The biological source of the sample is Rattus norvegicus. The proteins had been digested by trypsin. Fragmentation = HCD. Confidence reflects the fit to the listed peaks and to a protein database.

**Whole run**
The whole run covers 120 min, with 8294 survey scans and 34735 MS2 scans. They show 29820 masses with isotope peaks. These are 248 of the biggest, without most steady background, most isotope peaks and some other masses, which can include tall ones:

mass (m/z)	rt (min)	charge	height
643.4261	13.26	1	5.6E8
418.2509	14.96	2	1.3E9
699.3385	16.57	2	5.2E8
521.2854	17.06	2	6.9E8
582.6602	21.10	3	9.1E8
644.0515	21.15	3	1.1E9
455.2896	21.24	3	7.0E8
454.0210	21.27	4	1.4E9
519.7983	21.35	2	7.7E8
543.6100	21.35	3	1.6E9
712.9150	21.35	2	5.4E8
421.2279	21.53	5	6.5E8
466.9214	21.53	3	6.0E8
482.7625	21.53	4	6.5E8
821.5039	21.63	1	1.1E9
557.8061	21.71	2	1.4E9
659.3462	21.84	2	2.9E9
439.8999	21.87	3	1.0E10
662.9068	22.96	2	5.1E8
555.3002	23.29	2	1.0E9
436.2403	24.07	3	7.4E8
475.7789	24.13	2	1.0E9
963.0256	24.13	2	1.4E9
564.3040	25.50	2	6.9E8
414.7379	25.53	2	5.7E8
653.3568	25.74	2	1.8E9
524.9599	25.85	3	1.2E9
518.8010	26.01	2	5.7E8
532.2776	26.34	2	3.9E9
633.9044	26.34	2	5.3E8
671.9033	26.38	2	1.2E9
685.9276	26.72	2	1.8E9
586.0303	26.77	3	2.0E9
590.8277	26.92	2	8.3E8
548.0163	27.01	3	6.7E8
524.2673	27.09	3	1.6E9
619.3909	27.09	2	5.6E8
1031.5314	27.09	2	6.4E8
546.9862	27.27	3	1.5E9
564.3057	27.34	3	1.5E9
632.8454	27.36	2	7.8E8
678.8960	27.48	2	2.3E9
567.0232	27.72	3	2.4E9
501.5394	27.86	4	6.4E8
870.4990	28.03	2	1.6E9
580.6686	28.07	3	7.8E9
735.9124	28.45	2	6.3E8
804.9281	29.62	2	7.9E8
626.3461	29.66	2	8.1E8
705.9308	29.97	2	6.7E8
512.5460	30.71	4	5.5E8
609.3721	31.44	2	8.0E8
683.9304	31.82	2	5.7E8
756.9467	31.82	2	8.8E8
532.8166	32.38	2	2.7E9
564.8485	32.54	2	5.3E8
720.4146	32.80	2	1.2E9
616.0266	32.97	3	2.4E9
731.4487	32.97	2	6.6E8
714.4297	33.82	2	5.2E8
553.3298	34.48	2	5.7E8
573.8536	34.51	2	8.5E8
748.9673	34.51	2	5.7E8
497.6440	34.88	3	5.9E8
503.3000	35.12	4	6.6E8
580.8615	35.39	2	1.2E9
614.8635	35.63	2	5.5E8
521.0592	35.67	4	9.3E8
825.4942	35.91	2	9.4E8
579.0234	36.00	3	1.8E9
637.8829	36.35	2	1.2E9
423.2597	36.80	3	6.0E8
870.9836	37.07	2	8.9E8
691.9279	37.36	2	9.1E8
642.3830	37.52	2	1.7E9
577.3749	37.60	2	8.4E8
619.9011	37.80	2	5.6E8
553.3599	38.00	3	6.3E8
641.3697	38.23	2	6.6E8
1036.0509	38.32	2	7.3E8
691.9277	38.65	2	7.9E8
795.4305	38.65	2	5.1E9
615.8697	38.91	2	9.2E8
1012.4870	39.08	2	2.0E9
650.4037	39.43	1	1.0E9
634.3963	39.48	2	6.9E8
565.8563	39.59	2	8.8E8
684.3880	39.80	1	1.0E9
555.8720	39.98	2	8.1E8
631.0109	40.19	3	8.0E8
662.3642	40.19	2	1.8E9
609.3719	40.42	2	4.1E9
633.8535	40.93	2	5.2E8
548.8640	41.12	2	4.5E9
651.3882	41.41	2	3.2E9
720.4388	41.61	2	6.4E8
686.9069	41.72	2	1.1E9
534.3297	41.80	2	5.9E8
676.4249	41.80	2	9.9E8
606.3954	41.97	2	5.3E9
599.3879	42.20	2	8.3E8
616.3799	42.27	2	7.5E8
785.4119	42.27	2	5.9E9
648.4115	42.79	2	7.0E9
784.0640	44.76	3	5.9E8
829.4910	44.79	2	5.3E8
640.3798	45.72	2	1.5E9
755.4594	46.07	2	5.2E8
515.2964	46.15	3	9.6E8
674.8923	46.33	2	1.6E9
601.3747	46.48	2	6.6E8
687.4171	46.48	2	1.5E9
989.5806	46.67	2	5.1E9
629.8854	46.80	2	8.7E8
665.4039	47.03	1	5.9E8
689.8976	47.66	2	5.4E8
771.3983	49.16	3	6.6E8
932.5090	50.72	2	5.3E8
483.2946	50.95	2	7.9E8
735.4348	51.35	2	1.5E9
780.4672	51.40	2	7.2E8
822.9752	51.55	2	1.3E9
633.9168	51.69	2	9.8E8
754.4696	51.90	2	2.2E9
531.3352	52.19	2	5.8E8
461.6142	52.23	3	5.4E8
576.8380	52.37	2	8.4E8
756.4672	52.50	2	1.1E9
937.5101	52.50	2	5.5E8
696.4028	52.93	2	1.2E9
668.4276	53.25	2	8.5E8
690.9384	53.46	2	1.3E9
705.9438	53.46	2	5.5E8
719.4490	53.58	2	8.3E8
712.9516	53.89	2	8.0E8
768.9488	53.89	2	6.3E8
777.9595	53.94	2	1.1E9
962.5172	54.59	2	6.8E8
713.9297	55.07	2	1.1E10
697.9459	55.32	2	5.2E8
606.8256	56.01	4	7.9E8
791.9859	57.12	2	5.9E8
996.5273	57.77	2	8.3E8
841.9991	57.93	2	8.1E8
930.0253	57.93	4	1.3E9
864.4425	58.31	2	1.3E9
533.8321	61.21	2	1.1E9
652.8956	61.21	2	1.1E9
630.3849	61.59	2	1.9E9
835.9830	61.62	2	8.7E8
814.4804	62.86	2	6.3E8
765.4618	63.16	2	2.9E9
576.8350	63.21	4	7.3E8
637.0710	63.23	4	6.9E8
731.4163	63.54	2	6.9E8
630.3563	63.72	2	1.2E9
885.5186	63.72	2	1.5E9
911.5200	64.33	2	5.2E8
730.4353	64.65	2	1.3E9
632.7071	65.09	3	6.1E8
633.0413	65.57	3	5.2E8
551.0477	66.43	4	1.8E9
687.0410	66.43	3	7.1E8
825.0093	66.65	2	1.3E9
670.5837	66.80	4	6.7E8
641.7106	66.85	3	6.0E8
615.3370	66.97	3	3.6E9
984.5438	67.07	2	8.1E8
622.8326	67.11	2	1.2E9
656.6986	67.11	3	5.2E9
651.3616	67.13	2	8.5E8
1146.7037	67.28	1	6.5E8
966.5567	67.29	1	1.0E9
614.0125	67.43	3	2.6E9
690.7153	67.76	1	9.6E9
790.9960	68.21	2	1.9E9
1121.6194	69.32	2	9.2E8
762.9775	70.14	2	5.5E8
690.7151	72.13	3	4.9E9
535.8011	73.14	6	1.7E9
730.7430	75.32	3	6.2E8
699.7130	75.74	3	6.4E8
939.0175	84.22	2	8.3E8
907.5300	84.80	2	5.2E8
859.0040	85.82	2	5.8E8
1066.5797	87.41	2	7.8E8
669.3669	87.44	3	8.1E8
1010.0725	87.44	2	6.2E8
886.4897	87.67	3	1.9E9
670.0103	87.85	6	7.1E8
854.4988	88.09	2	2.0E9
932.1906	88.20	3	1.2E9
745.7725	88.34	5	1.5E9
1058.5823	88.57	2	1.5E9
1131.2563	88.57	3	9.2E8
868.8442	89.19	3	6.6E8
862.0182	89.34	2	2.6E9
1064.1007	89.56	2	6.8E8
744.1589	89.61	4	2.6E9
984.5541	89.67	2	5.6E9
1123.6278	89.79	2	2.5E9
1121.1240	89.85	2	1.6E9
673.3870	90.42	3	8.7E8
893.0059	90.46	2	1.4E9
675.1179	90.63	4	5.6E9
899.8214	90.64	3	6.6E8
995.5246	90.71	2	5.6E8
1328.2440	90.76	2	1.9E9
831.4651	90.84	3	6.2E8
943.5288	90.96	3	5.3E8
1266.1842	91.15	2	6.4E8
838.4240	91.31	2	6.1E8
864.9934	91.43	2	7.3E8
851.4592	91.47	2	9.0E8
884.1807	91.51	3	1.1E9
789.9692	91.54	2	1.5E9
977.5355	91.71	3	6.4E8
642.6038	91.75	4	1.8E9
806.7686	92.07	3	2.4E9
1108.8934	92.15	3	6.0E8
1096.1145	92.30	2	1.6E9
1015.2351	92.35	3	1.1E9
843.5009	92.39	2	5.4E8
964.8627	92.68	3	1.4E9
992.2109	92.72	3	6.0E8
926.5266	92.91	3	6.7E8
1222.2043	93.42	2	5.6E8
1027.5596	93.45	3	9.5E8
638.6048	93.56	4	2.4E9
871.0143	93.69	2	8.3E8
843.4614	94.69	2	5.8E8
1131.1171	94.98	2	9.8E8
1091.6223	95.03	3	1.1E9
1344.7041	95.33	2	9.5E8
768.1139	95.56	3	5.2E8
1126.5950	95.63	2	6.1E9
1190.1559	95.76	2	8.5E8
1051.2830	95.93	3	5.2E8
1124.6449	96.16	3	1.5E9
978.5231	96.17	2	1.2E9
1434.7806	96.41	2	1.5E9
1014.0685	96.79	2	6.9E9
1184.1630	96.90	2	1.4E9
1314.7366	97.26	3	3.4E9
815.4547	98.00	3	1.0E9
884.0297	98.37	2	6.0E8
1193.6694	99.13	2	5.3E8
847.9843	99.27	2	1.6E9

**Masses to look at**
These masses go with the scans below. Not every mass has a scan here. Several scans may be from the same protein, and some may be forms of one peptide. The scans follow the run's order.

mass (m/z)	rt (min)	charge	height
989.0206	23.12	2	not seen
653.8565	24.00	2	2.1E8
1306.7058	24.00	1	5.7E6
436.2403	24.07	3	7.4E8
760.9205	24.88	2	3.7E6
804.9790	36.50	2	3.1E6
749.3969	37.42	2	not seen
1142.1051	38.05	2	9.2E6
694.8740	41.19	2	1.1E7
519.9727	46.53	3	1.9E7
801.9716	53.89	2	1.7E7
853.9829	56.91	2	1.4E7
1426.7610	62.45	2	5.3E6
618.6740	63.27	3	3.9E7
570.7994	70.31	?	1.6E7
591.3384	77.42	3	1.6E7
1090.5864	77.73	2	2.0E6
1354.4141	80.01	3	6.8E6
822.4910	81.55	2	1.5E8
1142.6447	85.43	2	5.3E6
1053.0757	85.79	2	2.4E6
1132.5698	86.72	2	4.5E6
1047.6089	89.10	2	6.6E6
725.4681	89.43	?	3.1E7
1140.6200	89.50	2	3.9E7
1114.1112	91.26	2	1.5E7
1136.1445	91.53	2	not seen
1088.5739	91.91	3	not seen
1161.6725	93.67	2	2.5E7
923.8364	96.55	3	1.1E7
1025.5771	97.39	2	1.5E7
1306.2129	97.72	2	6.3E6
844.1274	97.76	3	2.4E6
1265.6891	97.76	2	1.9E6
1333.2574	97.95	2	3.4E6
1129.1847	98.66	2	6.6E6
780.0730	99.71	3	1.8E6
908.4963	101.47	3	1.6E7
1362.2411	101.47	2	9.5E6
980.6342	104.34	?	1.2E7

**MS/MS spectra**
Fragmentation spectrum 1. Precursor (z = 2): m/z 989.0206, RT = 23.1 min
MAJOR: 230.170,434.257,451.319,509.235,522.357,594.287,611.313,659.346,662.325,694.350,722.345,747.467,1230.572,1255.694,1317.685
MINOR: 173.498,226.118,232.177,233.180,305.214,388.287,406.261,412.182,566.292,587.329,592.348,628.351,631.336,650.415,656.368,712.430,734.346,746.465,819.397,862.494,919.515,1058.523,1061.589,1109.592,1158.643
Assignment: [TMTpro]-EC[Carbamidomethyl]QPPAAGDPQAK[TMTpro] (near certain)
From: TBC1 domain family member 9B (Tbc1d9b, F1LRL4)
Peaks accounted for: 747.467 = y4, 722.345 = b3, 509.235 = PPAAGD internal, 434.257 = b1, 694.350 = a3, 451.319 = y1, 594.287 = b2, 522.357 = y2, 1230.572 = b9, 1255.694 = y10, 628.351 = y10(2+), 305.214 = tag ion, 1158.643 = y9, 566.292 = a2, 919.515 = y6, 412.182 = DPQA internal, 819.397 = b4, 1058.523 = b7, 406.261 = a1, 226.118 = QP internal, 1061.589 = y8, 650.415 = y3, 862.494 = y5

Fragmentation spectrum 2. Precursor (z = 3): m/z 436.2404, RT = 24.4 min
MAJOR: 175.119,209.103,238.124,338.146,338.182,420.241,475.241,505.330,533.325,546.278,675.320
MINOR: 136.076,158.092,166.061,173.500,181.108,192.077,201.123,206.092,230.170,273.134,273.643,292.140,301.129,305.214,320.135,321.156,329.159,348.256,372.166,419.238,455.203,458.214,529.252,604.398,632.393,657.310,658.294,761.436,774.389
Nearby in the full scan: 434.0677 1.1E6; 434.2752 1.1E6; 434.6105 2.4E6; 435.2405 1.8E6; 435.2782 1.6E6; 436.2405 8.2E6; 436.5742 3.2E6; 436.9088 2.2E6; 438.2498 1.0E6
Assignment: [TMTpro]-DIVEAHYR (near certain)
From: Glutamine synthetase (Glul, P09606)
Peaks accounted for: 420.241 = b1, 533.325 = b2, 338.182 = y2, 175.119 = y1, 546.278 = y4, 675.320 = y5, 238.124 = y3(2+), 505.330 = a2, 209.103 = AH internal, 338.146 = EAH internal, 475.241 = y3, 320.135 = EAH-H2O internal, 632.393 = b3, 321.156 = y2-NH3, 458.214 = y3-NH3, 301.129 = HY internal, 657.310 = y5-H2O, 273.134 = HY-CO internal, 774.389 = y6, 305.214 = tag ion, 158.092 = y1-NH3, 181.108 = AH-CO internal, 372.166 = AHY internal, 136.076 = Y immonium, 761.436 = b4, 329.159 = y5-H2O(2+), 604.398 = a3, 529.252 = y4-NH3, 273.643 = y4(2+), 658.294 = y5-NH3

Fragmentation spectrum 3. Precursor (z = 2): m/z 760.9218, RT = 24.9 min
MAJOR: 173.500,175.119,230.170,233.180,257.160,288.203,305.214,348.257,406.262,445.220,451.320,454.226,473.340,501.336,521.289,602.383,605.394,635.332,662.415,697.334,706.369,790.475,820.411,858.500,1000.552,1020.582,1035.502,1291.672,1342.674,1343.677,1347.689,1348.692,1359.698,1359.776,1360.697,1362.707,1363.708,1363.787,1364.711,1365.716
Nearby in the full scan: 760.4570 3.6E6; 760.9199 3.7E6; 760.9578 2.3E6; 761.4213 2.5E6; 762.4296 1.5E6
Assignment: [TMTpro]-TDNANSQLVVR (near certain)
From: Rho guanine nucleotide exchange factor 7 (Arhgef7, O55043)
Peaks accounted for: 1000.552 = y9, 175.119 = y1, 305.214 = tag ion, 521.289 = b2, 406.262 = b1, 1035.502 = b7, 706.369 = b4, 635.332 = b3, 257.160 = y2-NH3, 820.411 = b5

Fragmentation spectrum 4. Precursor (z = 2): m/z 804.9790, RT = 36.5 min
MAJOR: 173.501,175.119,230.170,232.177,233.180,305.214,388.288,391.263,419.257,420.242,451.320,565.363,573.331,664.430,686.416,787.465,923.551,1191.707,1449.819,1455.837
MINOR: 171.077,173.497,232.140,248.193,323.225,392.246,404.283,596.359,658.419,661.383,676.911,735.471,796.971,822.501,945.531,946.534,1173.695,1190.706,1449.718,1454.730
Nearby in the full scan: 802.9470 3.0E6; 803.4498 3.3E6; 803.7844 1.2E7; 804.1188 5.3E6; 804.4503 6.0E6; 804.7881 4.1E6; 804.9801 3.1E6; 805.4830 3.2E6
Assignment: [TMTpro]-NPGITSAVNK[TMTpro] (near certain)
From: tRNA (guanine(37)-N1)-methyltransferase (Trmt5, A6HC55)
Peaks accounted for: 419.257 = b1, 305.214 = tag ion, 451.320 = y1, 565.363 = y2, 573.331 = b3, 391.263 = a1, 923.551 = y6, 787.465 = b5, 664.430 = y3, 686.416 = b4, 1190.706 = y9, 735.471 = y4, 658.419 = a4, 946.534 = b7 M+1, 822.501 = y5, 945.531 = b7

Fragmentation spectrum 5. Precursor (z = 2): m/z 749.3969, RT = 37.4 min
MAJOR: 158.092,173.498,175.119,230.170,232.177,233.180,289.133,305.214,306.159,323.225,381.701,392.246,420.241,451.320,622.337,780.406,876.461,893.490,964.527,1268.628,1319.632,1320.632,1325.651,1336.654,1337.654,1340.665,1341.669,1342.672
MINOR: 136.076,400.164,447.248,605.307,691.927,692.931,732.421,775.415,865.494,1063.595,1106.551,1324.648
Assignment: [TMTpro]-STETGLAVEMR (very likely) or [TMTpro]-STETGIAVEMR (long shot)
The I/L forms fit the peaks equally well.
From: Regulating synaptic membrane exocytosis protein 2 (Rims2, Q9JIS1) (or a close relative)
Fragments explained for the leading candidate: 306.159 = y2, 175.119 = y1, 780.406 = b5, 964.527 = b7, 876.461 = y8, 305.214 = tag ion, 392.246 = b1, 289.133 = y2-NH3, 893.490 = b6, 158.092 = y1-NH3, 622.337 = b3, 1063.595 = b8, 1106.551 = y10, 775.415 = y7, 605.307 = y5, 865.494 = a6

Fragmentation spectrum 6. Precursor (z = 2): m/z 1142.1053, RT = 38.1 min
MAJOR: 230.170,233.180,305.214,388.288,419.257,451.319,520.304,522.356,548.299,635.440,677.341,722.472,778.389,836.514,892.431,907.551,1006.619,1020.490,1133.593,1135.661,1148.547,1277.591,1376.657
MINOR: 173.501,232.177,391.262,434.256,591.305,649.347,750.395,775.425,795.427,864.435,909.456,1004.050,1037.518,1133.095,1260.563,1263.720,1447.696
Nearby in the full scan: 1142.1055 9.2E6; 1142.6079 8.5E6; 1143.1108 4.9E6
Assignment: [TMTpro]-NEETNQQEVANSLAK[TMTpro] (near certain)
From: DnaJ heat shock protein family (Hsp40) member C13 (Dnajc13, A0A8I6AFJ7)
Peaks accounted for: 451.319 = y1, 522.356 = y2, 677.341 = b3, 907.551 = y6, 722.472 = y4, 548.299 = b2, 305.214 = tag ion, 1020.490 = b6, 1277.591 = b8, 836.514 = y5, 419.257 = b1, 892.431 = b5, 635.440 = y3, 1148.547 = b7, 1376.657 = b9, 778.389 = b4, 1006.619 = y7, 1133.593 = parent-NH3(2+), 1135.661 = y8, 520.304 = a2, 795.427 = y12-NH3(2+), 649.347 = a3, 1133.095 = parent-H2O(2+), 1447.696 = b10, 391.262 = a1, 1260.563 = b8-NH3, 1263.720 = y9, 750.395 = a4, 864.435 = a5

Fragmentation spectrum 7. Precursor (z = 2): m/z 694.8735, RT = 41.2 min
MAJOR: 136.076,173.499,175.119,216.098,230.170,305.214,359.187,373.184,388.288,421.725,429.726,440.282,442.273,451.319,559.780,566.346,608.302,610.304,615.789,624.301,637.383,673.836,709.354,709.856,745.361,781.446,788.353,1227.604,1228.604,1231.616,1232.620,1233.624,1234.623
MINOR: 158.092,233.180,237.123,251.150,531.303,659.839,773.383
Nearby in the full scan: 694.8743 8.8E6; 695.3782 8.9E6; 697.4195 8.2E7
Assignment: [TMTpro]-MGDHLWVAR (very likely)
From: Glutamine synthetase (Glul, P09606)
Peaks accounted for: 781.446 = y6, 373.184 = b4(2+), 175.119 = y1, 608.302 = b3, 305.214 = tag ion, 745.361 = b4, 429.726 = b5(2+), 531.303 = y4, 158.092 = y1-NH3

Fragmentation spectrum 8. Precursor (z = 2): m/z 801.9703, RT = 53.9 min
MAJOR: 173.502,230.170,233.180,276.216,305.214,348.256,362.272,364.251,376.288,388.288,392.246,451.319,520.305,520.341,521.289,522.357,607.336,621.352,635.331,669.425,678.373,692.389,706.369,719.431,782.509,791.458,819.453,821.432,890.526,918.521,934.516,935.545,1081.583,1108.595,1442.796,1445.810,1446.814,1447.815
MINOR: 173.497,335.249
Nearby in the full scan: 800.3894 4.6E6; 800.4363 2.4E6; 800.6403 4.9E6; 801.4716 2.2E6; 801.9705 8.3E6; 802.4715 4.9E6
Assignment: [TMTpro]-SQTAELFAK[TMTpro] (near certain)
From: DnaJ heat shock protein family (Hsp40) member C13 (Dnajc13, A0A8I6AFJ7)
Peaks accounted for: 451.319 = y1, 305.214 = tag ion, 392.246 = b1, 821.432 = b5, 522.357 = y2, 934.516 = b6, 669.425 = y3, 692.389 = b4, 1081.583 = b7, 782.509 = y4, 520.305 = b2, 621.352 = b3, 364.251 = a1

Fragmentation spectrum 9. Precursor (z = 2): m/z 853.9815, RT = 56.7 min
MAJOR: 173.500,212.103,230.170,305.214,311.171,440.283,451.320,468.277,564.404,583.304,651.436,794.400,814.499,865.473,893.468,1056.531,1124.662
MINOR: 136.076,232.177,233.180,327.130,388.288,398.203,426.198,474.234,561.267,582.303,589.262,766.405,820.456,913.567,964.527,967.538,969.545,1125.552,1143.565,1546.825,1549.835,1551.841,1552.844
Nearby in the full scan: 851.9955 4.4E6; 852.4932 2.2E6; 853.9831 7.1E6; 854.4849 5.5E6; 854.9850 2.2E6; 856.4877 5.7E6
Assignment: [TMTpro]-YDPNVYSIK[TMTpro] (near certain)
From: Integrin subunit alpha V (Itgav, F1LZX9)
Peaks accounted for: 583.304 = b2, 451.320 = y1, 1124.662 = y7, 651.436 = y3, 305.214 = tag ion, 814.499 = y4, 468.277 = b1, 794.400 = b4, 893.468 = b5, 564.404 = y2, 440.283 = a1, 865.473 = a5, 311.171 = PNV internal, 1056.531 = b6, 212.103 = PN internal, 1143.565 = b7, 1125.552 = b7-H2O, 913.567 = y5, 474.234 = PNVY internal, 426.198 = DPNV internal, 136.076 = Y immonium, 561.267 = PNVYS internal, 766.405 = a4, 327.130 = DPN internal

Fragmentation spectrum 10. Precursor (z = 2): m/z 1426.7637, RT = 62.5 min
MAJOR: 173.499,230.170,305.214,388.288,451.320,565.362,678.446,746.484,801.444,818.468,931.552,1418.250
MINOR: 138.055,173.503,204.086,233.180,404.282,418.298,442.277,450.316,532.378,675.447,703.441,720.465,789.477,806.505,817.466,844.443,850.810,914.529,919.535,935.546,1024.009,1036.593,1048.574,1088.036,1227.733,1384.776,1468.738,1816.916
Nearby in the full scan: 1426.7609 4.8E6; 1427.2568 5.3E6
Assignment: [TMTpro]-IREDLPNLESSEETEQINK[TMTpro] (near certain)
From: Vacuolar protein sorting-associated protein 35 (Vps35, A0A8I6AI89)
Peaks accounted for: 818.468 = b4, 565.362 = y2, 451.320 = y1, 305.214 = tag ion, 678.446 = y3, 1418.250 = parent-NH3(2+), 931.552 = b5, 801.444 = b4-NH3, 806.505 = y4, 1024.009 = b15(2+), 1384.776 = b9, 418.298 = b1, 1036.593 = y6, 935.546 = y5, 1816.916 = b13, 675.447 = a3, 844.443 = b12(2+), 914.529 = b5-NH3, 789.477 = y4-NH3, 1468.738 = y10, 1088.036 = b16(2+), 703.441 = b3

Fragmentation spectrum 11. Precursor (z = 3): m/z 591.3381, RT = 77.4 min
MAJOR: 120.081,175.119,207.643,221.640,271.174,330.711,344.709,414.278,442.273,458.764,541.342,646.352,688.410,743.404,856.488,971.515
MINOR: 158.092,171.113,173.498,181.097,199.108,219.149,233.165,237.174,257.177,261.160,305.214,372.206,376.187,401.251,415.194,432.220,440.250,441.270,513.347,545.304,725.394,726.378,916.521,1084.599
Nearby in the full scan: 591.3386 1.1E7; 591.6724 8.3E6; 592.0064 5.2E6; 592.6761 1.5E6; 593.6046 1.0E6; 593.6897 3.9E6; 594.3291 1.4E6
Assignment: [TMTpro]-HVFIDLPTLQER (near certain)
From: Mitochondrial inner membrane m-AAA protease component paraplegin (Spg7, Q7TT47)
Peaks accounted for: 442.273 = b1, 743.404 = y6, 541.342 = b2, 271.174 = b2(2+), 458.764 = b5(2+), 120.081 = F immonium, 221.640 = b1(2+), 344.709 = b3(2+), 856.488 = y7, 646.352 = y5, 971.515 = y8, 414.278 = a1, 688.410 = b3, 175.119 = y1, 233.165 = FI-CO internal, 545.304 = y4, 376.187 = FID internal, 372.206 = y6(2+), 916.521 = b5, 513.347 = a2, 1084.599 = y9, 305.214 = tag ion, 726.378 = y6-NH3, 199.108 = PT internal, 432.220 = y3, 725.394 = y6-H2O, 171.113 = PT-CO internal, 181.097 = PT-H2O internal, 440.250 = PTLQ internal, 401.251 = b4(2+), 261.160 = FI internal, 415.194 = y3-NH3, 158.092 = y1-NH3

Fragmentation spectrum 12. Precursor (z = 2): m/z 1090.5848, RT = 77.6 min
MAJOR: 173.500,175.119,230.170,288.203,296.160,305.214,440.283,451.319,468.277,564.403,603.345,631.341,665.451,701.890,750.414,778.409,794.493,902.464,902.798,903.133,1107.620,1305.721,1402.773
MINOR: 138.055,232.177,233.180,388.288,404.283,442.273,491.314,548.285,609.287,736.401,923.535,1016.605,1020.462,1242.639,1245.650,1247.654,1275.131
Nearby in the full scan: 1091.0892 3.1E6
Assignment: [TMTpro]-YYFPPTPSEETLK[TMTpro] (very likely)
From: MAP7 domain-containing protein 2 (Map7d2, D4A4L4)
Peaks accounted for: 468.277 = b1, 631.341 = b2, 778.409 = b3, 451.319 = y1, 1402.773 = y10, 750.414 = a3, 1107.620 = y7, 440.283 = a1, 305.214 = tag ion, 603.345 = a2, 701.890 = y10(2+), 564.403 = y2, 665.451 = y3, 1305.721 = y9, 296.160 = PPT internal, 794.493 = y4, 609.287 = PPTPSE internal, 923.535 = y5

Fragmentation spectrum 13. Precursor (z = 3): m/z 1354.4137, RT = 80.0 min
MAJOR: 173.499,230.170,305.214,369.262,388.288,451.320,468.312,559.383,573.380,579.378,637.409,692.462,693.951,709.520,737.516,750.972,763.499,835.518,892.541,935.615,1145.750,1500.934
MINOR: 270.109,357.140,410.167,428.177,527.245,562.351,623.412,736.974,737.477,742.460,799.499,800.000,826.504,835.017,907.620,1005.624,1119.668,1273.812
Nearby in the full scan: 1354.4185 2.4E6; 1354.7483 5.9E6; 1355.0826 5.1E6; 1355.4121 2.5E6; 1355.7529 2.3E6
Assignment: [TMTpro]-K[TMTpro]PTPIQLNPAPDGSAVNGTSSAETNLEALQK[TMTpro] (near certain)
From: Dual specificity mitogen-activated protein kinase kinase 1 (Map2k1, Q01986)
Peaks accounted for: 737.516 = b1, 750.972 = b8(2+), 637.409 = b6(2+), 451.320 = y1, 579.378 = y2, 693.951 = b7(2+), 692.462 = y3, 573.380 = b5(2+), 763.499 = y4, 935.615 = b3, 892.541 = y5, 305.214 = tag ion, 468.312 = b3(2+), 1500.934 = b8, 369.262 = b1(2+), 1145.750 = b5, 835.518 = b10(2+) M+1, 709.520 = a1, 562.351 = y2-NH3, 800.000 = b9(2+) M+1, 428.177 = PDGSA internal, 1273.812 = b6, 270.109 = PDG internal, 357.140 = PDGS internal, 799.499 = b9(2+), 742.460 = b8-NH3(2+), 527.245 = PDGSAV internal, 1119.668 = y7, 835.017 = b10(2+), 1005.624 = y6, 907.620 = a3, 826.504 = b10-NH3(2+)

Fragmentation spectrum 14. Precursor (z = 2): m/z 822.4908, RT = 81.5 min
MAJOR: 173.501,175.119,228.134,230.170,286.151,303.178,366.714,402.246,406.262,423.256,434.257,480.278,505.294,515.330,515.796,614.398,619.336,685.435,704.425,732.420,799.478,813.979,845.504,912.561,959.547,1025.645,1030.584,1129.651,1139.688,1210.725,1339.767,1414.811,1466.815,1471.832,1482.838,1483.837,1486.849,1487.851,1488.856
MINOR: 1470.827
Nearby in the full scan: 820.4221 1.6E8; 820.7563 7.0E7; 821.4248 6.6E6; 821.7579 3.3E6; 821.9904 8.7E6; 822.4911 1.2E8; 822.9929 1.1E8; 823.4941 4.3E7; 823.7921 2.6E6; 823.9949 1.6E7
Assignment: [TMTpro]-EANLLNAVIVQR (near certain)
From: NSFL1 cofactor p47 (Nsfl1c, O35987)
Peaks accounted for: 175.119 = y1, 1210.725 = y11, 732.420 = b4, 434.257 = b1, 619.336 = b3, 1030.584 = b7, 845.504 = b5, 912.561 = y8, 799.478 = y7, 1139.688 = y10, 505.294 = b2, 1129.651 = b8, 813.979 = parent-NH3(2+), 959.547 = b6, 515.330 = y4, 286.151 = y2-NH3, 685.435 = y6, 303.178 = y2, 406.262 = a1, 228.134 = NL internal, 704.425 = a4, 1025.645 = y9, 402.246 = y3, 614.398 = y5

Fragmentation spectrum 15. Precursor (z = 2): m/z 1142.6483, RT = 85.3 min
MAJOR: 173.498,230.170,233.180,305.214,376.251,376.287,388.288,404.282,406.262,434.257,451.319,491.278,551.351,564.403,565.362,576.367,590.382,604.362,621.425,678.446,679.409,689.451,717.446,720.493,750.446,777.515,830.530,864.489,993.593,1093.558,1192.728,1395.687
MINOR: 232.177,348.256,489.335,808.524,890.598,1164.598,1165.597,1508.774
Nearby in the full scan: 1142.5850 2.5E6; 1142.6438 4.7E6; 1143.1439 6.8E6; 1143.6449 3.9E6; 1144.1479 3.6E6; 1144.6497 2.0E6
Assignment: [TMTpro]-VFQANNDATELVLNK[TMTpro] (very likely)
From: Neuropilin-2 (Nrp2, O35276)
Peaks accounted for: 404.282 = b1, 451.319 = y1, 305.214 = tag ion, 565.362 = y2, 678.446 = y3, 376.287 = a1, 679.409 = b3, 551.351 = b2, 750.446 = b4, 777.515 = y4, 1093.558 = b7, 864.489 = b5, 890.598 = y5, 1165.597 = b8 M+1, 1164.598 = b8
Likely also present: [TMTpro]-EGLLLYNTENNVGLK[TMTpro], charge 2, m/z 1143.15; its peaks: 491.278 = b2, 564.403 = y2, 604.362 = b3, 621.425 = y3, 717.446 = b4, 720.493 = y4, 830.530 = b5, 993.593 = b6

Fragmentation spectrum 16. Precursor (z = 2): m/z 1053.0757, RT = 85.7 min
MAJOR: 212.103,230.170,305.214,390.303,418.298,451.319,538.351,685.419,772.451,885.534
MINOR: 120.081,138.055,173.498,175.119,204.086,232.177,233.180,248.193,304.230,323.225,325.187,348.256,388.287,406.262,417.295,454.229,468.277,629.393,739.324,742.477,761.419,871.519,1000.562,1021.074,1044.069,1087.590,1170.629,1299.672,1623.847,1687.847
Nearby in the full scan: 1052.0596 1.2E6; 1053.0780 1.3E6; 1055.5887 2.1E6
Assignment: [TMTpro]-IPNIEM[Oxidation]SDLSFSK[TMTpro] (near certain)
From: Beta-2-microglobulin (B2m, P07151)
Peaks accounted for: 418.298 = b1, 390.303 = a1, 305.214 = tag ion, 451.319 = y1, 772.451 = y4, 538.351 = y2, 212.103 = PN internal, 685.419 = y3, 885.534 = y5, 1623.847 = y12-CH4SO, 1170.629 = y8-CH4SO, 325.187 = PNI internal, 629.393 = b3, 1687.847 = y12, 1021.074 = parent-CH4SO(2+), 1087.590 = y7, 1000.562 = y6, 742.477 = b4, 871.519 = b5, 120.081 = F immonium, 1299.672 = y9-CH4SO, 1044.069 = parent-H2O(2+), 454.229 = PNIE internal

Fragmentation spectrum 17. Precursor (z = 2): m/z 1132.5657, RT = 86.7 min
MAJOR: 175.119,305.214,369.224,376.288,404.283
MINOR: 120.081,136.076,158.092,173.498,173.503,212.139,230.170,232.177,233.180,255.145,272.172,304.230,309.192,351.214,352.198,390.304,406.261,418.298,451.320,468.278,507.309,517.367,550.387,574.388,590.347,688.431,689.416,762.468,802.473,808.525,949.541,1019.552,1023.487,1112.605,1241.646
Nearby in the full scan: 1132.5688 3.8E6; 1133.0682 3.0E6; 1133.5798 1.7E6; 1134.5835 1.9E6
Assignment: [TMTpro]-VLGNNFYEYYVNDPPR (near certain)
From: GTP cyclohydrolase 1 feedback regulatory protein (Gchfr, P70552)
Peaks accounted for: 369.224 = y3, 175.119 = y1, 404.283 = b1, 305.214 = tag ion, 376.288 = a1, 351.214 = y3-H2O, 352.198 = y3-NH3, 255.145 = y2-NH3, 517.367 = b2, 272.172 = y2, 949.541 = b6, 802.473 = b5, 688.431 = b4, 1241.646 = b8, 574.388 = b3, 1023.487 = y8, 158.092 = y1-NH3, 136.076 = Y immonium, 1112.605 = b7, 120.081 = F immonium

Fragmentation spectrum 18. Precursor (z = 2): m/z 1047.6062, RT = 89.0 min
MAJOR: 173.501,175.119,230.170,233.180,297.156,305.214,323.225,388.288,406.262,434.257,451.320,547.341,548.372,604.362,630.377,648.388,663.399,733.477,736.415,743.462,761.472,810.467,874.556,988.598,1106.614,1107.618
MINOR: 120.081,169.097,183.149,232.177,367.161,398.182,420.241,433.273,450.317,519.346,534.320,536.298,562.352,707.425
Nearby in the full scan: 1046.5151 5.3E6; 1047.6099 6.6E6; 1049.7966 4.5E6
Assignment: [TMTpro]-EITIINPAQFPDK[TMTpro] (near certain)
From: Similar to expressed sequence AA407526 isoform a (Predicted) (Guf1, A6JD91)
Peaks accounted for: 451.320 = y1, 663.399 = y3, 434.257 = b1, 648.388 = b3, 761.472 = b4, 305.214 = tag ion, 547.341 = b2, 874.556 = b5, 988.598 = b6, 810.467 = y4, 297.156 = PAQ internal, 743.462 = b4-H2O, 1107.618 = y7 M+1, 406.262 = a1, 630.377 = b3-H2O, 1106.614 = y7, 733.477 = a4, 120.081 = F immonium, 519.346 = a2, 169.097 = PA internal

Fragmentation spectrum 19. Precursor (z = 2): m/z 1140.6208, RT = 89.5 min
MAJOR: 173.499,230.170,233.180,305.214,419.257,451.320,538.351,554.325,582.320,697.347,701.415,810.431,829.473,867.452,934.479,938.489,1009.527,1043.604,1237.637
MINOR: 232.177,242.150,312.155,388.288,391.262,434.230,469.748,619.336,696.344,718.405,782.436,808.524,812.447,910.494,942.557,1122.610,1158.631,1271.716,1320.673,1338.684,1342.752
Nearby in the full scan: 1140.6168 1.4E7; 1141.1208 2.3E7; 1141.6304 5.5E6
Assignment: [TMTpro]-NYDIGAALDTIQYSK[TMTpro] (near certain)
From: Sequestosome-1 (Sqstm1, O08623)
Peaks accounted for: 697.347 = b3, 538.351 = y2, 451.320 = y1, 419.257 = b1, 701.415 = y3, 938.489 = b6, 810.431 = b4, 305.214 = tag ion, 829.473 = y4, 1009.527 = b7, 867.452 = b5, 1237.637 = b9, 1043.604 = y6, 582.320 = b2, 554.325 = a2, 812.447 = y4-NH3, 1122.610 = b8, 1158.631 = y7, 942.557 = y5, 391.262 = a1, 1338.684 = b10, 782.436 = a4, 910.494 = a6, 242.150 = IQ internal, 1320.673 = b10-H2O, 1342.752 = y9, 1271.716 = y8

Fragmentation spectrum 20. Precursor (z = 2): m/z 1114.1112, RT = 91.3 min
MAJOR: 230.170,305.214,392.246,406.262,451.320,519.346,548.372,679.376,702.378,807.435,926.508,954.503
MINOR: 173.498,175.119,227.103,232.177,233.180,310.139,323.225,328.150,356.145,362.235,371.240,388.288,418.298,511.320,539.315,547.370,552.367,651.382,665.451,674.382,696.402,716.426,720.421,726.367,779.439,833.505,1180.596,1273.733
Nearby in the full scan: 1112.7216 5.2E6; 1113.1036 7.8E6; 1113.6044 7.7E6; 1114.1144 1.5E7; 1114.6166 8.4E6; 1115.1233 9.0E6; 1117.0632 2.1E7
Assignment: [TMTpro]-TLC[Carbamidomethyl]QFPETLLGDPK[TMTpro] (very likely)
From: Potassium voltage-gated channel subfamily A member 3 (Kcna3, P15384)
Peaks accounted for: 548.372 = y2, 451.320 = y1, 807.435 = b4, 954.503 = b5, 305.214 = tag ion, 406.262 = b1, 679.376 = b3, 519.346 = b2, 926.508 = a5, 720.421 = y4, 779.439 = a4, 651.382 = a3, 227.103 = PE internal, 1273.733 = y9, 328.150 = PET internal, 310.139 = PET-H2O internal, 1180.596 = b7, 833.505 = y5

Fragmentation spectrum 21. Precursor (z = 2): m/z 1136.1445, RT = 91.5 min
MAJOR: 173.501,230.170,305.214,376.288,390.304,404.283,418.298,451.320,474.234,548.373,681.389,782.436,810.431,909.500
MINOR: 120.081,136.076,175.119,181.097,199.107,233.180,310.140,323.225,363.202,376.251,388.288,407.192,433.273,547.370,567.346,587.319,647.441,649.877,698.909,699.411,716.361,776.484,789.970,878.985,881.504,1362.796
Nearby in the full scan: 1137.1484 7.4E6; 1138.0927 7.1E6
Assignment: [TMTpro]-VYNEVPTFQLEVPK[TMTpro] (near certain)
From: DnaJ heat shock protein family (Hsp40) member C13 (Dnajc13, A0A8I6AFJ7)
Peaks accounted for: 548.373 = y2, 810.431 = b4, 909.500 = b5, 404.283 = b1, 305.214 = tag ion, 451.320 = y1, 376.288 = a1, 681.389 = b3, 474.234 = PTFQ internal, 782.436 = a4, 647.441 = y3, 567.346 = b2, 716.361 = PTFQLE internal, 881.504 = a5, 120.081 = F immonium, 776.484 = y4, 587.319 = PTFQL internal, 181.097 = PT-H2O internal, 1362.796 = y9, 199.107 = PT internal, 136.076 = Y immonium

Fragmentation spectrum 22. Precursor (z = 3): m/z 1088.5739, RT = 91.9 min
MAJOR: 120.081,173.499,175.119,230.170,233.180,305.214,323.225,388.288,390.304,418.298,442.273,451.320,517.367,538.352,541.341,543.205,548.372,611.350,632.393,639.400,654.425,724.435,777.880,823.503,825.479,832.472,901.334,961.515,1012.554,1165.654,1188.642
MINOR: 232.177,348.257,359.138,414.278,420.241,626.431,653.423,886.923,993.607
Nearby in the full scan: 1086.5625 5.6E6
Assignment: [TMTpro]-HVIPM[Oxidation]NPNTDDLFNAVGDGIVLC[Carbamidomethyl]K[TMTpro] (very likely)
From: a variant or close relative of Plastin-3 (Pls3, Q63598)
Peaks accounted for: 654.425 = b3, 451.320 = y1, 541.341 = b2, 611.350 = y2, 305.214 = tag ion, 442.273 = b1, 724.435 = y3, 823.503 = y4, 777.880 = b11(2+), 1165.654 = y8, 120.081 = F immonium, 1012.554 = b6, 543.205 = PNTDD internal, 359.138 = PM[Oxidation]N internal, 626.431 = a3, 993.607 = y6, 414.278 = a1

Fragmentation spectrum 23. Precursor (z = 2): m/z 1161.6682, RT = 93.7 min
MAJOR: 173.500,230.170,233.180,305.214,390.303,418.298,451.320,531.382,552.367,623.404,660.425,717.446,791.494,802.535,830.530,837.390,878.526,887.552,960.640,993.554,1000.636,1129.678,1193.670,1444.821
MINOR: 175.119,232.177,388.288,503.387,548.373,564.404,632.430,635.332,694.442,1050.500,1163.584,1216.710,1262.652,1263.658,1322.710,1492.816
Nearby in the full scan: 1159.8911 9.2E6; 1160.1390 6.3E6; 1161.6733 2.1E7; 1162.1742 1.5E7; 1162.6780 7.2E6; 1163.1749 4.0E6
Assignment: [TMTpro]-LLEGIGLESLDSPAATK[TMTpro] (near certain)
From: DnaJ heat shock protein family (Hsp40) member C13 (Dnajc13, A0A8I6AFJ7)
Peaks accounted for: 418.298 = b1, 451.320 = y1, 791.494 = y5, 717.446 = b4, 660.425 = b3, 878.526 = y6, 552.367 = y2, 305.214 = tag ion, 531.382 = b2, 390.303 = a1, 623.404 = y3, 830.530 = b5, 887.552 = b6, 802.535 = a5, 1129.678 = b8, 1000.636 = b7, 993.554 = y7, 1444.821 = b11, 1193.670 = y9, 1216.710 = b9, 632.430 = a3, 503.387 = a2, 1492.816 = y12, 694.442 = y4, 1322.710 = y10

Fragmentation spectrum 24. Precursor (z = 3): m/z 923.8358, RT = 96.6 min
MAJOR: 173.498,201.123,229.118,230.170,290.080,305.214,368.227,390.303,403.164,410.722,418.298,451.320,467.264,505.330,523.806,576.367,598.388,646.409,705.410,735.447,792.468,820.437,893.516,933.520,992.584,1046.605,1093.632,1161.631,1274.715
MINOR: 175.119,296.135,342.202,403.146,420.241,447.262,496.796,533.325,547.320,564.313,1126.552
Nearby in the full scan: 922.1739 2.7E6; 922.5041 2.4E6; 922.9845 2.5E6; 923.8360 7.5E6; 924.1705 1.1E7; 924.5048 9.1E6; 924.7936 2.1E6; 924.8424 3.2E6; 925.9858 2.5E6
Assignment: [TMTpro]-ISAEDLIDLC[Carbamidomethyl]ELTVTGHFK[TMTpro] (near certain)
From: TBC1 domain containing kinase (Tbck, A0ABK0M685)
Peaks accounted for: 820.437 = b5, 598.388 = y2, 451.320 = y1, 933.520 = b6, 418.298 = b1, 1161.631 = b8, 893.516 = y5, 792.468 = y4, 735.447 = y3, 1046.605 = b7, 305.214 = tag ion, 368.227 = y3(2+), 705.410 = b4, 576.367 = b3, 290.080 = C[Carbamidomethyl]E internal, 505.330 = b2, 201.123 = TV internal, 1093.632 = y7, 992.584 = y6, 390.303 = a1, 403.164 = LC[Carbamidomethyl]E internal, 229.118 = DL internal, 1274.715 = b9, 342.202 = DLI internal, 403.146 = SAED internal, 296.135 = TGH internal, 447.262 = y5(2+), 547.320 = y7(2+), 496.796 = y6(2+)

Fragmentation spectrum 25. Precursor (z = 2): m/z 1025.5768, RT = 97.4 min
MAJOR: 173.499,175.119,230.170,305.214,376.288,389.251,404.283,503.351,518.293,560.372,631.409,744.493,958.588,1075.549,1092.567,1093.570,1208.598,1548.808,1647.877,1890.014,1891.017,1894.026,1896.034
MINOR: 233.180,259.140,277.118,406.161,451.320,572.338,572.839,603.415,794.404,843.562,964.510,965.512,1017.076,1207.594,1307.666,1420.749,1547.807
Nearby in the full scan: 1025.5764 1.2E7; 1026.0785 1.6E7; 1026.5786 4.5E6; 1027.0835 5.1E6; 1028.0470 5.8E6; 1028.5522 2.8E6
Assignment: [TMTpro]-VVGALVDQGIFEELTR (near certain)
From: TBC1 domain family member 9B (Tbc1d9b, F1LRL4)
Peaks accounted for: 404.283 = b1, 376.288 = a1, 1093.570 = y9 M+1, 1092.567 = y9, 305.214 = tag ion, 503.351 = b2, 631.409 = b4, 175.119 = y1, 744.493 = b5, 518.293 = y4, 560.372 = b3, 389.251 = y3, 1075.549 = y9-NH3, 958.588 = b7, 1208.598 = y10 M+1, 843.562 = b6, 277.118 = FE internal, 1207.594 = y10, 1547.807 = y14, 964.510 = y8, 603.415 = a4, 259.140 = y2-NH3, 406.161 = FEE internal, 794.404 = y6

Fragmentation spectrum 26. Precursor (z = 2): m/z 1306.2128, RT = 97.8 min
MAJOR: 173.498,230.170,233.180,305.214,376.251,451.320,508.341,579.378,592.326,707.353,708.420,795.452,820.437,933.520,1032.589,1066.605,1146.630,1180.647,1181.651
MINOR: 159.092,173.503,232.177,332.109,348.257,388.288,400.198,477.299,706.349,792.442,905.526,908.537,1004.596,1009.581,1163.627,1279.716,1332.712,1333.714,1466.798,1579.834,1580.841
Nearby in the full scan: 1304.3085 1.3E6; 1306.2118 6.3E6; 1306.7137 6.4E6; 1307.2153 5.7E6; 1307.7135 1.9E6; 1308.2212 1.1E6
Assignment: [TMTpro]-ATDDIIVNWVNGTLSEAGK[TMTpro] (near certain)
From: Plastin-3 (Pls3, Q63598)
Peaks accounted for: 707.353 = b4, 820.437 = b5, 933.520 = b6, 508.341 = y2, 579.378 = y3, 451.320 = y1, 376.251 = b1, 592.326 = b3, 795.452 = y5, 1032.589 = b7, 305.214 = tag ion, 1146.630 = b8, 1181.651 = y9 M+1, 1180.647 = y9, 708.420 = y4, 1066.605 = y8, 908.537 = y6, 348.257 = a1, 477.299 = b2, 905.526 = a6, 1279.716 = y10, 792.442 = a5, 1333.714 = b9 M+1, 1332.712 = b9, 400.198 = VNW internal, 1580.841 = y12 M+1, 1009.581 = y7, 1163.627 = y9-NH3, 159.092 = W immonium, 332.109 = TDD internal, 1004.596 = a7, 1579.834 = y12

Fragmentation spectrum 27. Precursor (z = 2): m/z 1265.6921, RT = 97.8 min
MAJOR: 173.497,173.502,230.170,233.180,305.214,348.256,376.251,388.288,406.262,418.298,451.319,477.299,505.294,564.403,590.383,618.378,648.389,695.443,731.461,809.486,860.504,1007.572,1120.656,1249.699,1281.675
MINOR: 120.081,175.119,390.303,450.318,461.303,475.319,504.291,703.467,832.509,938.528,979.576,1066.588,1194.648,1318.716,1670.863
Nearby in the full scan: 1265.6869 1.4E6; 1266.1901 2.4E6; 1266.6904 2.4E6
Assignment: [TMTpro]-AELLEFLESQQENMIK[TMTpro] (near certain)
From: DnaJ heat shock protein family (Hsp40) member C13 (Dnajc13, A0A8I6AFJ7)
Peaks accounted for: 451.319 = y1, 505.294 = b2, 860.504 = b5, 618.378 = b3, 731.461 = b4, 305.214 = tag ion, 1007.572 = b6, 376.251 = b1, 564.403 = y2, 809.486 = y4, 1249.699 = b8, 695.443 = y3, 1120.656 = b7, 348.256 = a1, 477.299 = a2, 1281.675 = y8, 590.383 = a3, 979.576 = a6, 1066.588 = y6, 832.509 = a5, 938.528 = y5, 703.467 = a4, 120.081 = F immonium, 1670.863 = y11, 1318.716 = b9-H2O, 1194.648 = y7

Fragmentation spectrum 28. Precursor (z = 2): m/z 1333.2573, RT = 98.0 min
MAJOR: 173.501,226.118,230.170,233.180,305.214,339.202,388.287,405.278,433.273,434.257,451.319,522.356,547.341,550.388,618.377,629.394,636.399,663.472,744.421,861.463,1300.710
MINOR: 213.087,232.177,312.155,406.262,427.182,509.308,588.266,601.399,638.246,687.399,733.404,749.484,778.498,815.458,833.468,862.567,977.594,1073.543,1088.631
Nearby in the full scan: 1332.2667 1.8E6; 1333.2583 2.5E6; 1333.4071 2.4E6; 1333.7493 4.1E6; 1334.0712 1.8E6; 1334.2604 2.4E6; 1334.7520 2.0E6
Assignment: [TMTpro]-QPVDPQLLGIPDYFDIVK[TMTpro] (near certain)
From: Histone lysine acetyltransferase CREBBP (Crebbp, Q6JHU9)
Peaks accounted for: 433.273 = b1, 451.319 = y1, 744.421 = b4, 305.214 = tag ion, 405.278 = a1, 550.388 = y2, 629.394 = b3, 1300.710 = y8, 663.472 = y3, 226.118 = PQ internal, 339.202 = PQL internal, 213.087 = DP internal, 638.246 = PDYFD internal, 312.155 = PVD internal, 601.399 = a3, 778.498 = y4, 1088.631 = y6, 509.308 = PQLLG internal

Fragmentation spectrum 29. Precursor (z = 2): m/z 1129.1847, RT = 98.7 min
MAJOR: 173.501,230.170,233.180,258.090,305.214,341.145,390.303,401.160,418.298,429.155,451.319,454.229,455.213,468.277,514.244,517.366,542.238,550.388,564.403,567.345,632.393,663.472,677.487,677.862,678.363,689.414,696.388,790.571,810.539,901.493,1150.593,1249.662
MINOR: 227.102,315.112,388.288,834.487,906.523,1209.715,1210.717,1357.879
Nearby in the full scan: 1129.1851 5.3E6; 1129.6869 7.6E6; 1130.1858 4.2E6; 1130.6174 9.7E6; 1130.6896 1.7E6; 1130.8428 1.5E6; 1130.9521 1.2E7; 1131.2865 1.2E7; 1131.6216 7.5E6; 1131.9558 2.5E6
Assignment: [TMTpro]-IVDGPDPENIILILK[TMTpro] (near certain)
From: DnaJ heat shock protein family (Hsp40) member C13 (Dnajc13, A0A8I6AFJ7)
Peaks accounted for: 451.319 = y1, 632.393 = b3, 418.298 = b1, 901.493 = b6, 305.214 = tag ion, 564.403 = y2, 390.303 = a1, 517.366 = b2, 677.487 = y3, 790.571 = y4, 341.145 = PEN internal, 454.229 = PENI internal, 689.414 = b4

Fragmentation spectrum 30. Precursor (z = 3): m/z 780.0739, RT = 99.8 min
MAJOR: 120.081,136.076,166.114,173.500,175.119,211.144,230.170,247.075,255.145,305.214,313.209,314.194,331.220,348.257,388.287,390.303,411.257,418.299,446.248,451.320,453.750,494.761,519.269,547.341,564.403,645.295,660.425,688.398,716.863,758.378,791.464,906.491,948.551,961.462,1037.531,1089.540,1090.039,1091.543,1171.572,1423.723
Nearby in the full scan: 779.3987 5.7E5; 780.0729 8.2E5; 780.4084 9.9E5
Assignment: [TMTpro]-LELMDMIAENVLSEDRR (near certain)
From: Vacuolar protein sorting-associated protein 33A (Vps33a, Q63615)
Peaks accounted for: 906.491 = b5, 175.119 = y1, 166.114 = y2(2+), 331.220 = y2, 660.425 = b3, 716.863 = y12(2+), 1037.531 = b6, 547.341 = b2, 418.299 = b1, 305.214 = tag ion, 1171.572 = y10-NH3, 645.295 = y5-NH3, 758.378 = y6-NH3, 247.075 = MD internal, 494.761 = y8(2+), 446.248 = y3, 390.303 = a1, 791.464 = b4, 313.209 = y2-H2O, 314.194 = y2-NH3

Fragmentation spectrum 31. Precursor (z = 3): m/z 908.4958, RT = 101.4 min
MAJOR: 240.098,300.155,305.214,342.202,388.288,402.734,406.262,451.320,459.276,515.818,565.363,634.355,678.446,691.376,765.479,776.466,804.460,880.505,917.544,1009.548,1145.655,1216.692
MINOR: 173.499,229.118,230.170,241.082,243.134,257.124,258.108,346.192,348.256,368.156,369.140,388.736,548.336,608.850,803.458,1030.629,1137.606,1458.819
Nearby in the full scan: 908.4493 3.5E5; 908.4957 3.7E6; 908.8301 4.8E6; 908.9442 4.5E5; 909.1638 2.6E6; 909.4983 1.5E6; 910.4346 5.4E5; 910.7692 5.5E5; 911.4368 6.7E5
Assignment: [TMTpro]-TPMGIILDALEQQEDSINK[TMTpro] (near certain)
From: PRA1 family protein 3 (Arl6ip5, Q9ES40)
Peaks accounted for: 804.460 = b5, 565.363 = y2, 691.376 = b4, 406.262 = b1, 917.544 = b6, 451.320 = y1, 342.202 = ILD internal, 240.098 = EQ-H2O internal, 765.479 = y4, 880.505 = y5, 1145.655 = b8, 634.355 = b3, 305.214 = tag ion, 1216.692 = b9, 678.446 = y3, 1009.548 = y6, 776.466 = a5, 300.155 = LDA internal, 1030.629 = b7, 258.108 = EQ internal, 243.134 = LE internal, 548.336 = y2-NH3, 257.124 = QQ internal, 229.118 = LD internal, 1137.606 = y7, 1458.819 = b11

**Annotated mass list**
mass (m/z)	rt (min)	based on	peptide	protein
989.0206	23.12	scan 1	[TMTpro]-EC[Carbamidomethyl]QPPAAGDPQAK[TMTpro]	Tbc1d9b
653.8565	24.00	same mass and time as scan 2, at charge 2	[TMTpro]-DIVEAHYR	Glul
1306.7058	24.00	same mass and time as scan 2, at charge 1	[TMTpro]-DIVEAHYR	Glul
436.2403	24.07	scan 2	[TMTpro]-DIVEAHYR	Glul
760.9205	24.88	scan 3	[TMTpro]-TDNANSQLVVR	Arhgef7
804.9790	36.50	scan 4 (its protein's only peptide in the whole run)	[TMTpro]-NPGITSAVNK[TMTpro]	Trmt5 (rests on one peptide)
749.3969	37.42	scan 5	[TMTpro]-STETGLAVEMR	Rims2 (or a close relative)
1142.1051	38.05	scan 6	[TMTpro]-NEETNQQEVANSLAK[TMTpro]	Dnajc13
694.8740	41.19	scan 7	[TMTpro]-MGDHLWVAR	Glul
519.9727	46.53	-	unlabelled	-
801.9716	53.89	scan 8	[TMTpro]-SQTAELFAK[TMTpro]	Dnajc13
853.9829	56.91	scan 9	[TMTpro]-YDPNVYSIK[TMTpro]	Itgav
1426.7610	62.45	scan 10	[TMTpro]-IREDLPNLESSEETEQINK[TMTpro]	Vps35
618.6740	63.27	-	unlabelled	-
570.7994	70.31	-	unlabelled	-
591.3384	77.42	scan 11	[TMTpro]-HVFIDLPTLQER	Spg7
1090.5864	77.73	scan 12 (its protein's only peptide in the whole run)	[TMTpro]-YYFPPTPSEETLK[TMTpro]	Map7d2 (rests on one peptide)
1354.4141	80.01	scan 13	[TMTpro]-K[TMTpro]PTPIQLNPAPDGSAVNGTSSAETNLEALQK[TMTpro]	Map2k1
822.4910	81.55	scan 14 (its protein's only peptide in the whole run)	[TMTpro]-EANLLNAVIVQR	Nsfl1c (rests on one peptide)
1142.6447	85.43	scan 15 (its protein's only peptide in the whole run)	[TMTpro]-VFQANNDATELVLNK[TMTpro]	Nrp2 (rests on one peptide)
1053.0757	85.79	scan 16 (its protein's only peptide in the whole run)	[TMTpro]-IPNIEM[Oxidation]SDLSFSK[TMTpro]	B2m (rests on one peptide)
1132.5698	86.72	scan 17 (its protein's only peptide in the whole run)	[TMTpro]-VLGNNFYEYYVNDPPR	Gchfr (rests on one peptide)
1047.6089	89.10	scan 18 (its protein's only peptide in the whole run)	[TMTpro]-EITIINPAQFPDK[TMTpro]	Guf1 (rests on one peptide)
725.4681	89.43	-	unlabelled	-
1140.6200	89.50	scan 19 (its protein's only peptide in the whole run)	[TMTpro]-NYDIGAALDTIQYSK[TMTpro]	Sqstm1 (rests on one peptide)
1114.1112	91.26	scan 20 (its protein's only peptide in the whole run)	[TMTpro]-TLC[Carbamidomethyl]QFPETLLGDPK[TMTpro]	Kcna3 (rests on one peptide)
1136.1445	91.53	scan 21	[TMTpro]-VYNEVPTFQLEVPK[TMTpro]	Dnajc13
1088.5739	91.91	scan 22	[TMTpro]-HVIPM[Oxidation]NPNTDDLFNAVGDGIVLC[Carbamidomethyl]K[TMTpro]	a variant or close relative of Pls3
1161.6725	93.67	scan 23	[TMTpro]-LLEGIGLESLDSPAATK[TMTpro]	Dnajc13
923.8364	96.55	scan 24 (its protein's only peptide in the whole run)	[TMTpro]-ISAEDLIDLC[Carbamidomethyl]ELTVTGHFK[TMTpro]	Tbck (rests on one peptide)
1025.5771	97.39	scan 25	[TMTpro]-VVGALVDQGIFEELTR	Tbc1d9b
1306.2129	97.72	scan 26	[TMTpro]-ATDDIIVNWVNGTLSEAGK[TMTpro]	Pls3
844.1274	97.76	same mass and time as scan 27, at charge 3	[TMTpro]-AELLEFLESQQENMIK[TMTpro]	Dnajc13
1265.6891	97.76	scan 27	[TMTpro]-AELLEFLESQQENMIK[TMTpro]	Dnajc13
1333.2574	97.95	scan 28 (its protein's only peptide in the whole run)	[TMTpro]-QPVDPQLLGIPDYFDIVK[TMTpro]	Crebbp (rests on one peptide)
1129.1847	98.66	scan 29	[TMTpro]-IVDGPDPENIILILK[TMTpro]	Dnajc13
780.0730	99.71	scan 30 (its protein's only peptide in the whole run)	[TMTpro]-LELMDMIAENVLSEDRR	Vps33a (rests on one peptide)
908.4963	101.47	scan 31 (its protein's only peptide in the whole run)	[TMTpro]-TPMGIILDALEQQEDSINK[TMTpro]	Arl6ip5 (rests on one peptide)
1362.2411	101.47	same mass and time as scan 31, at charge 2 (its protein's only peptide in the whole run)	[TMTpro]-TPMGIILDALEQQEDSINK[TMTpro]	Arl6ip5 (rests on one peptide)
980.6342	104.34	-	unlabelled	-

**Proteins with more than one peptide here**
- Scans 1 and 25: 2 peptides of TBC1 domain family member 9B (Tbc1d9b, F1LRL4). These scans cover residues 633-648 and 1109-1121 of its 1263 residues.
- Scans 2 and 7: 2 peptides of Glutamine synthetase (Glul, P09606). These scans cover residues 174-181 and 214-222 of its 373 residues.
- Scans 6, 8, 21, 23, 27 and 29: 6 peptides of DnaJ heat shock protein family (Hsp40) member C13 (Dnajc13, A0A8I6AFJ7). These scans cover residues 1368-1382, 1574-1588, 1658-1673, 1703-1716, 1881-1889 and 2148-2164 of its 2251 residues.
- Scans 22 and 26: 2 peptides of Plastin-3 (Pls3, Q63598) or of its close relatives.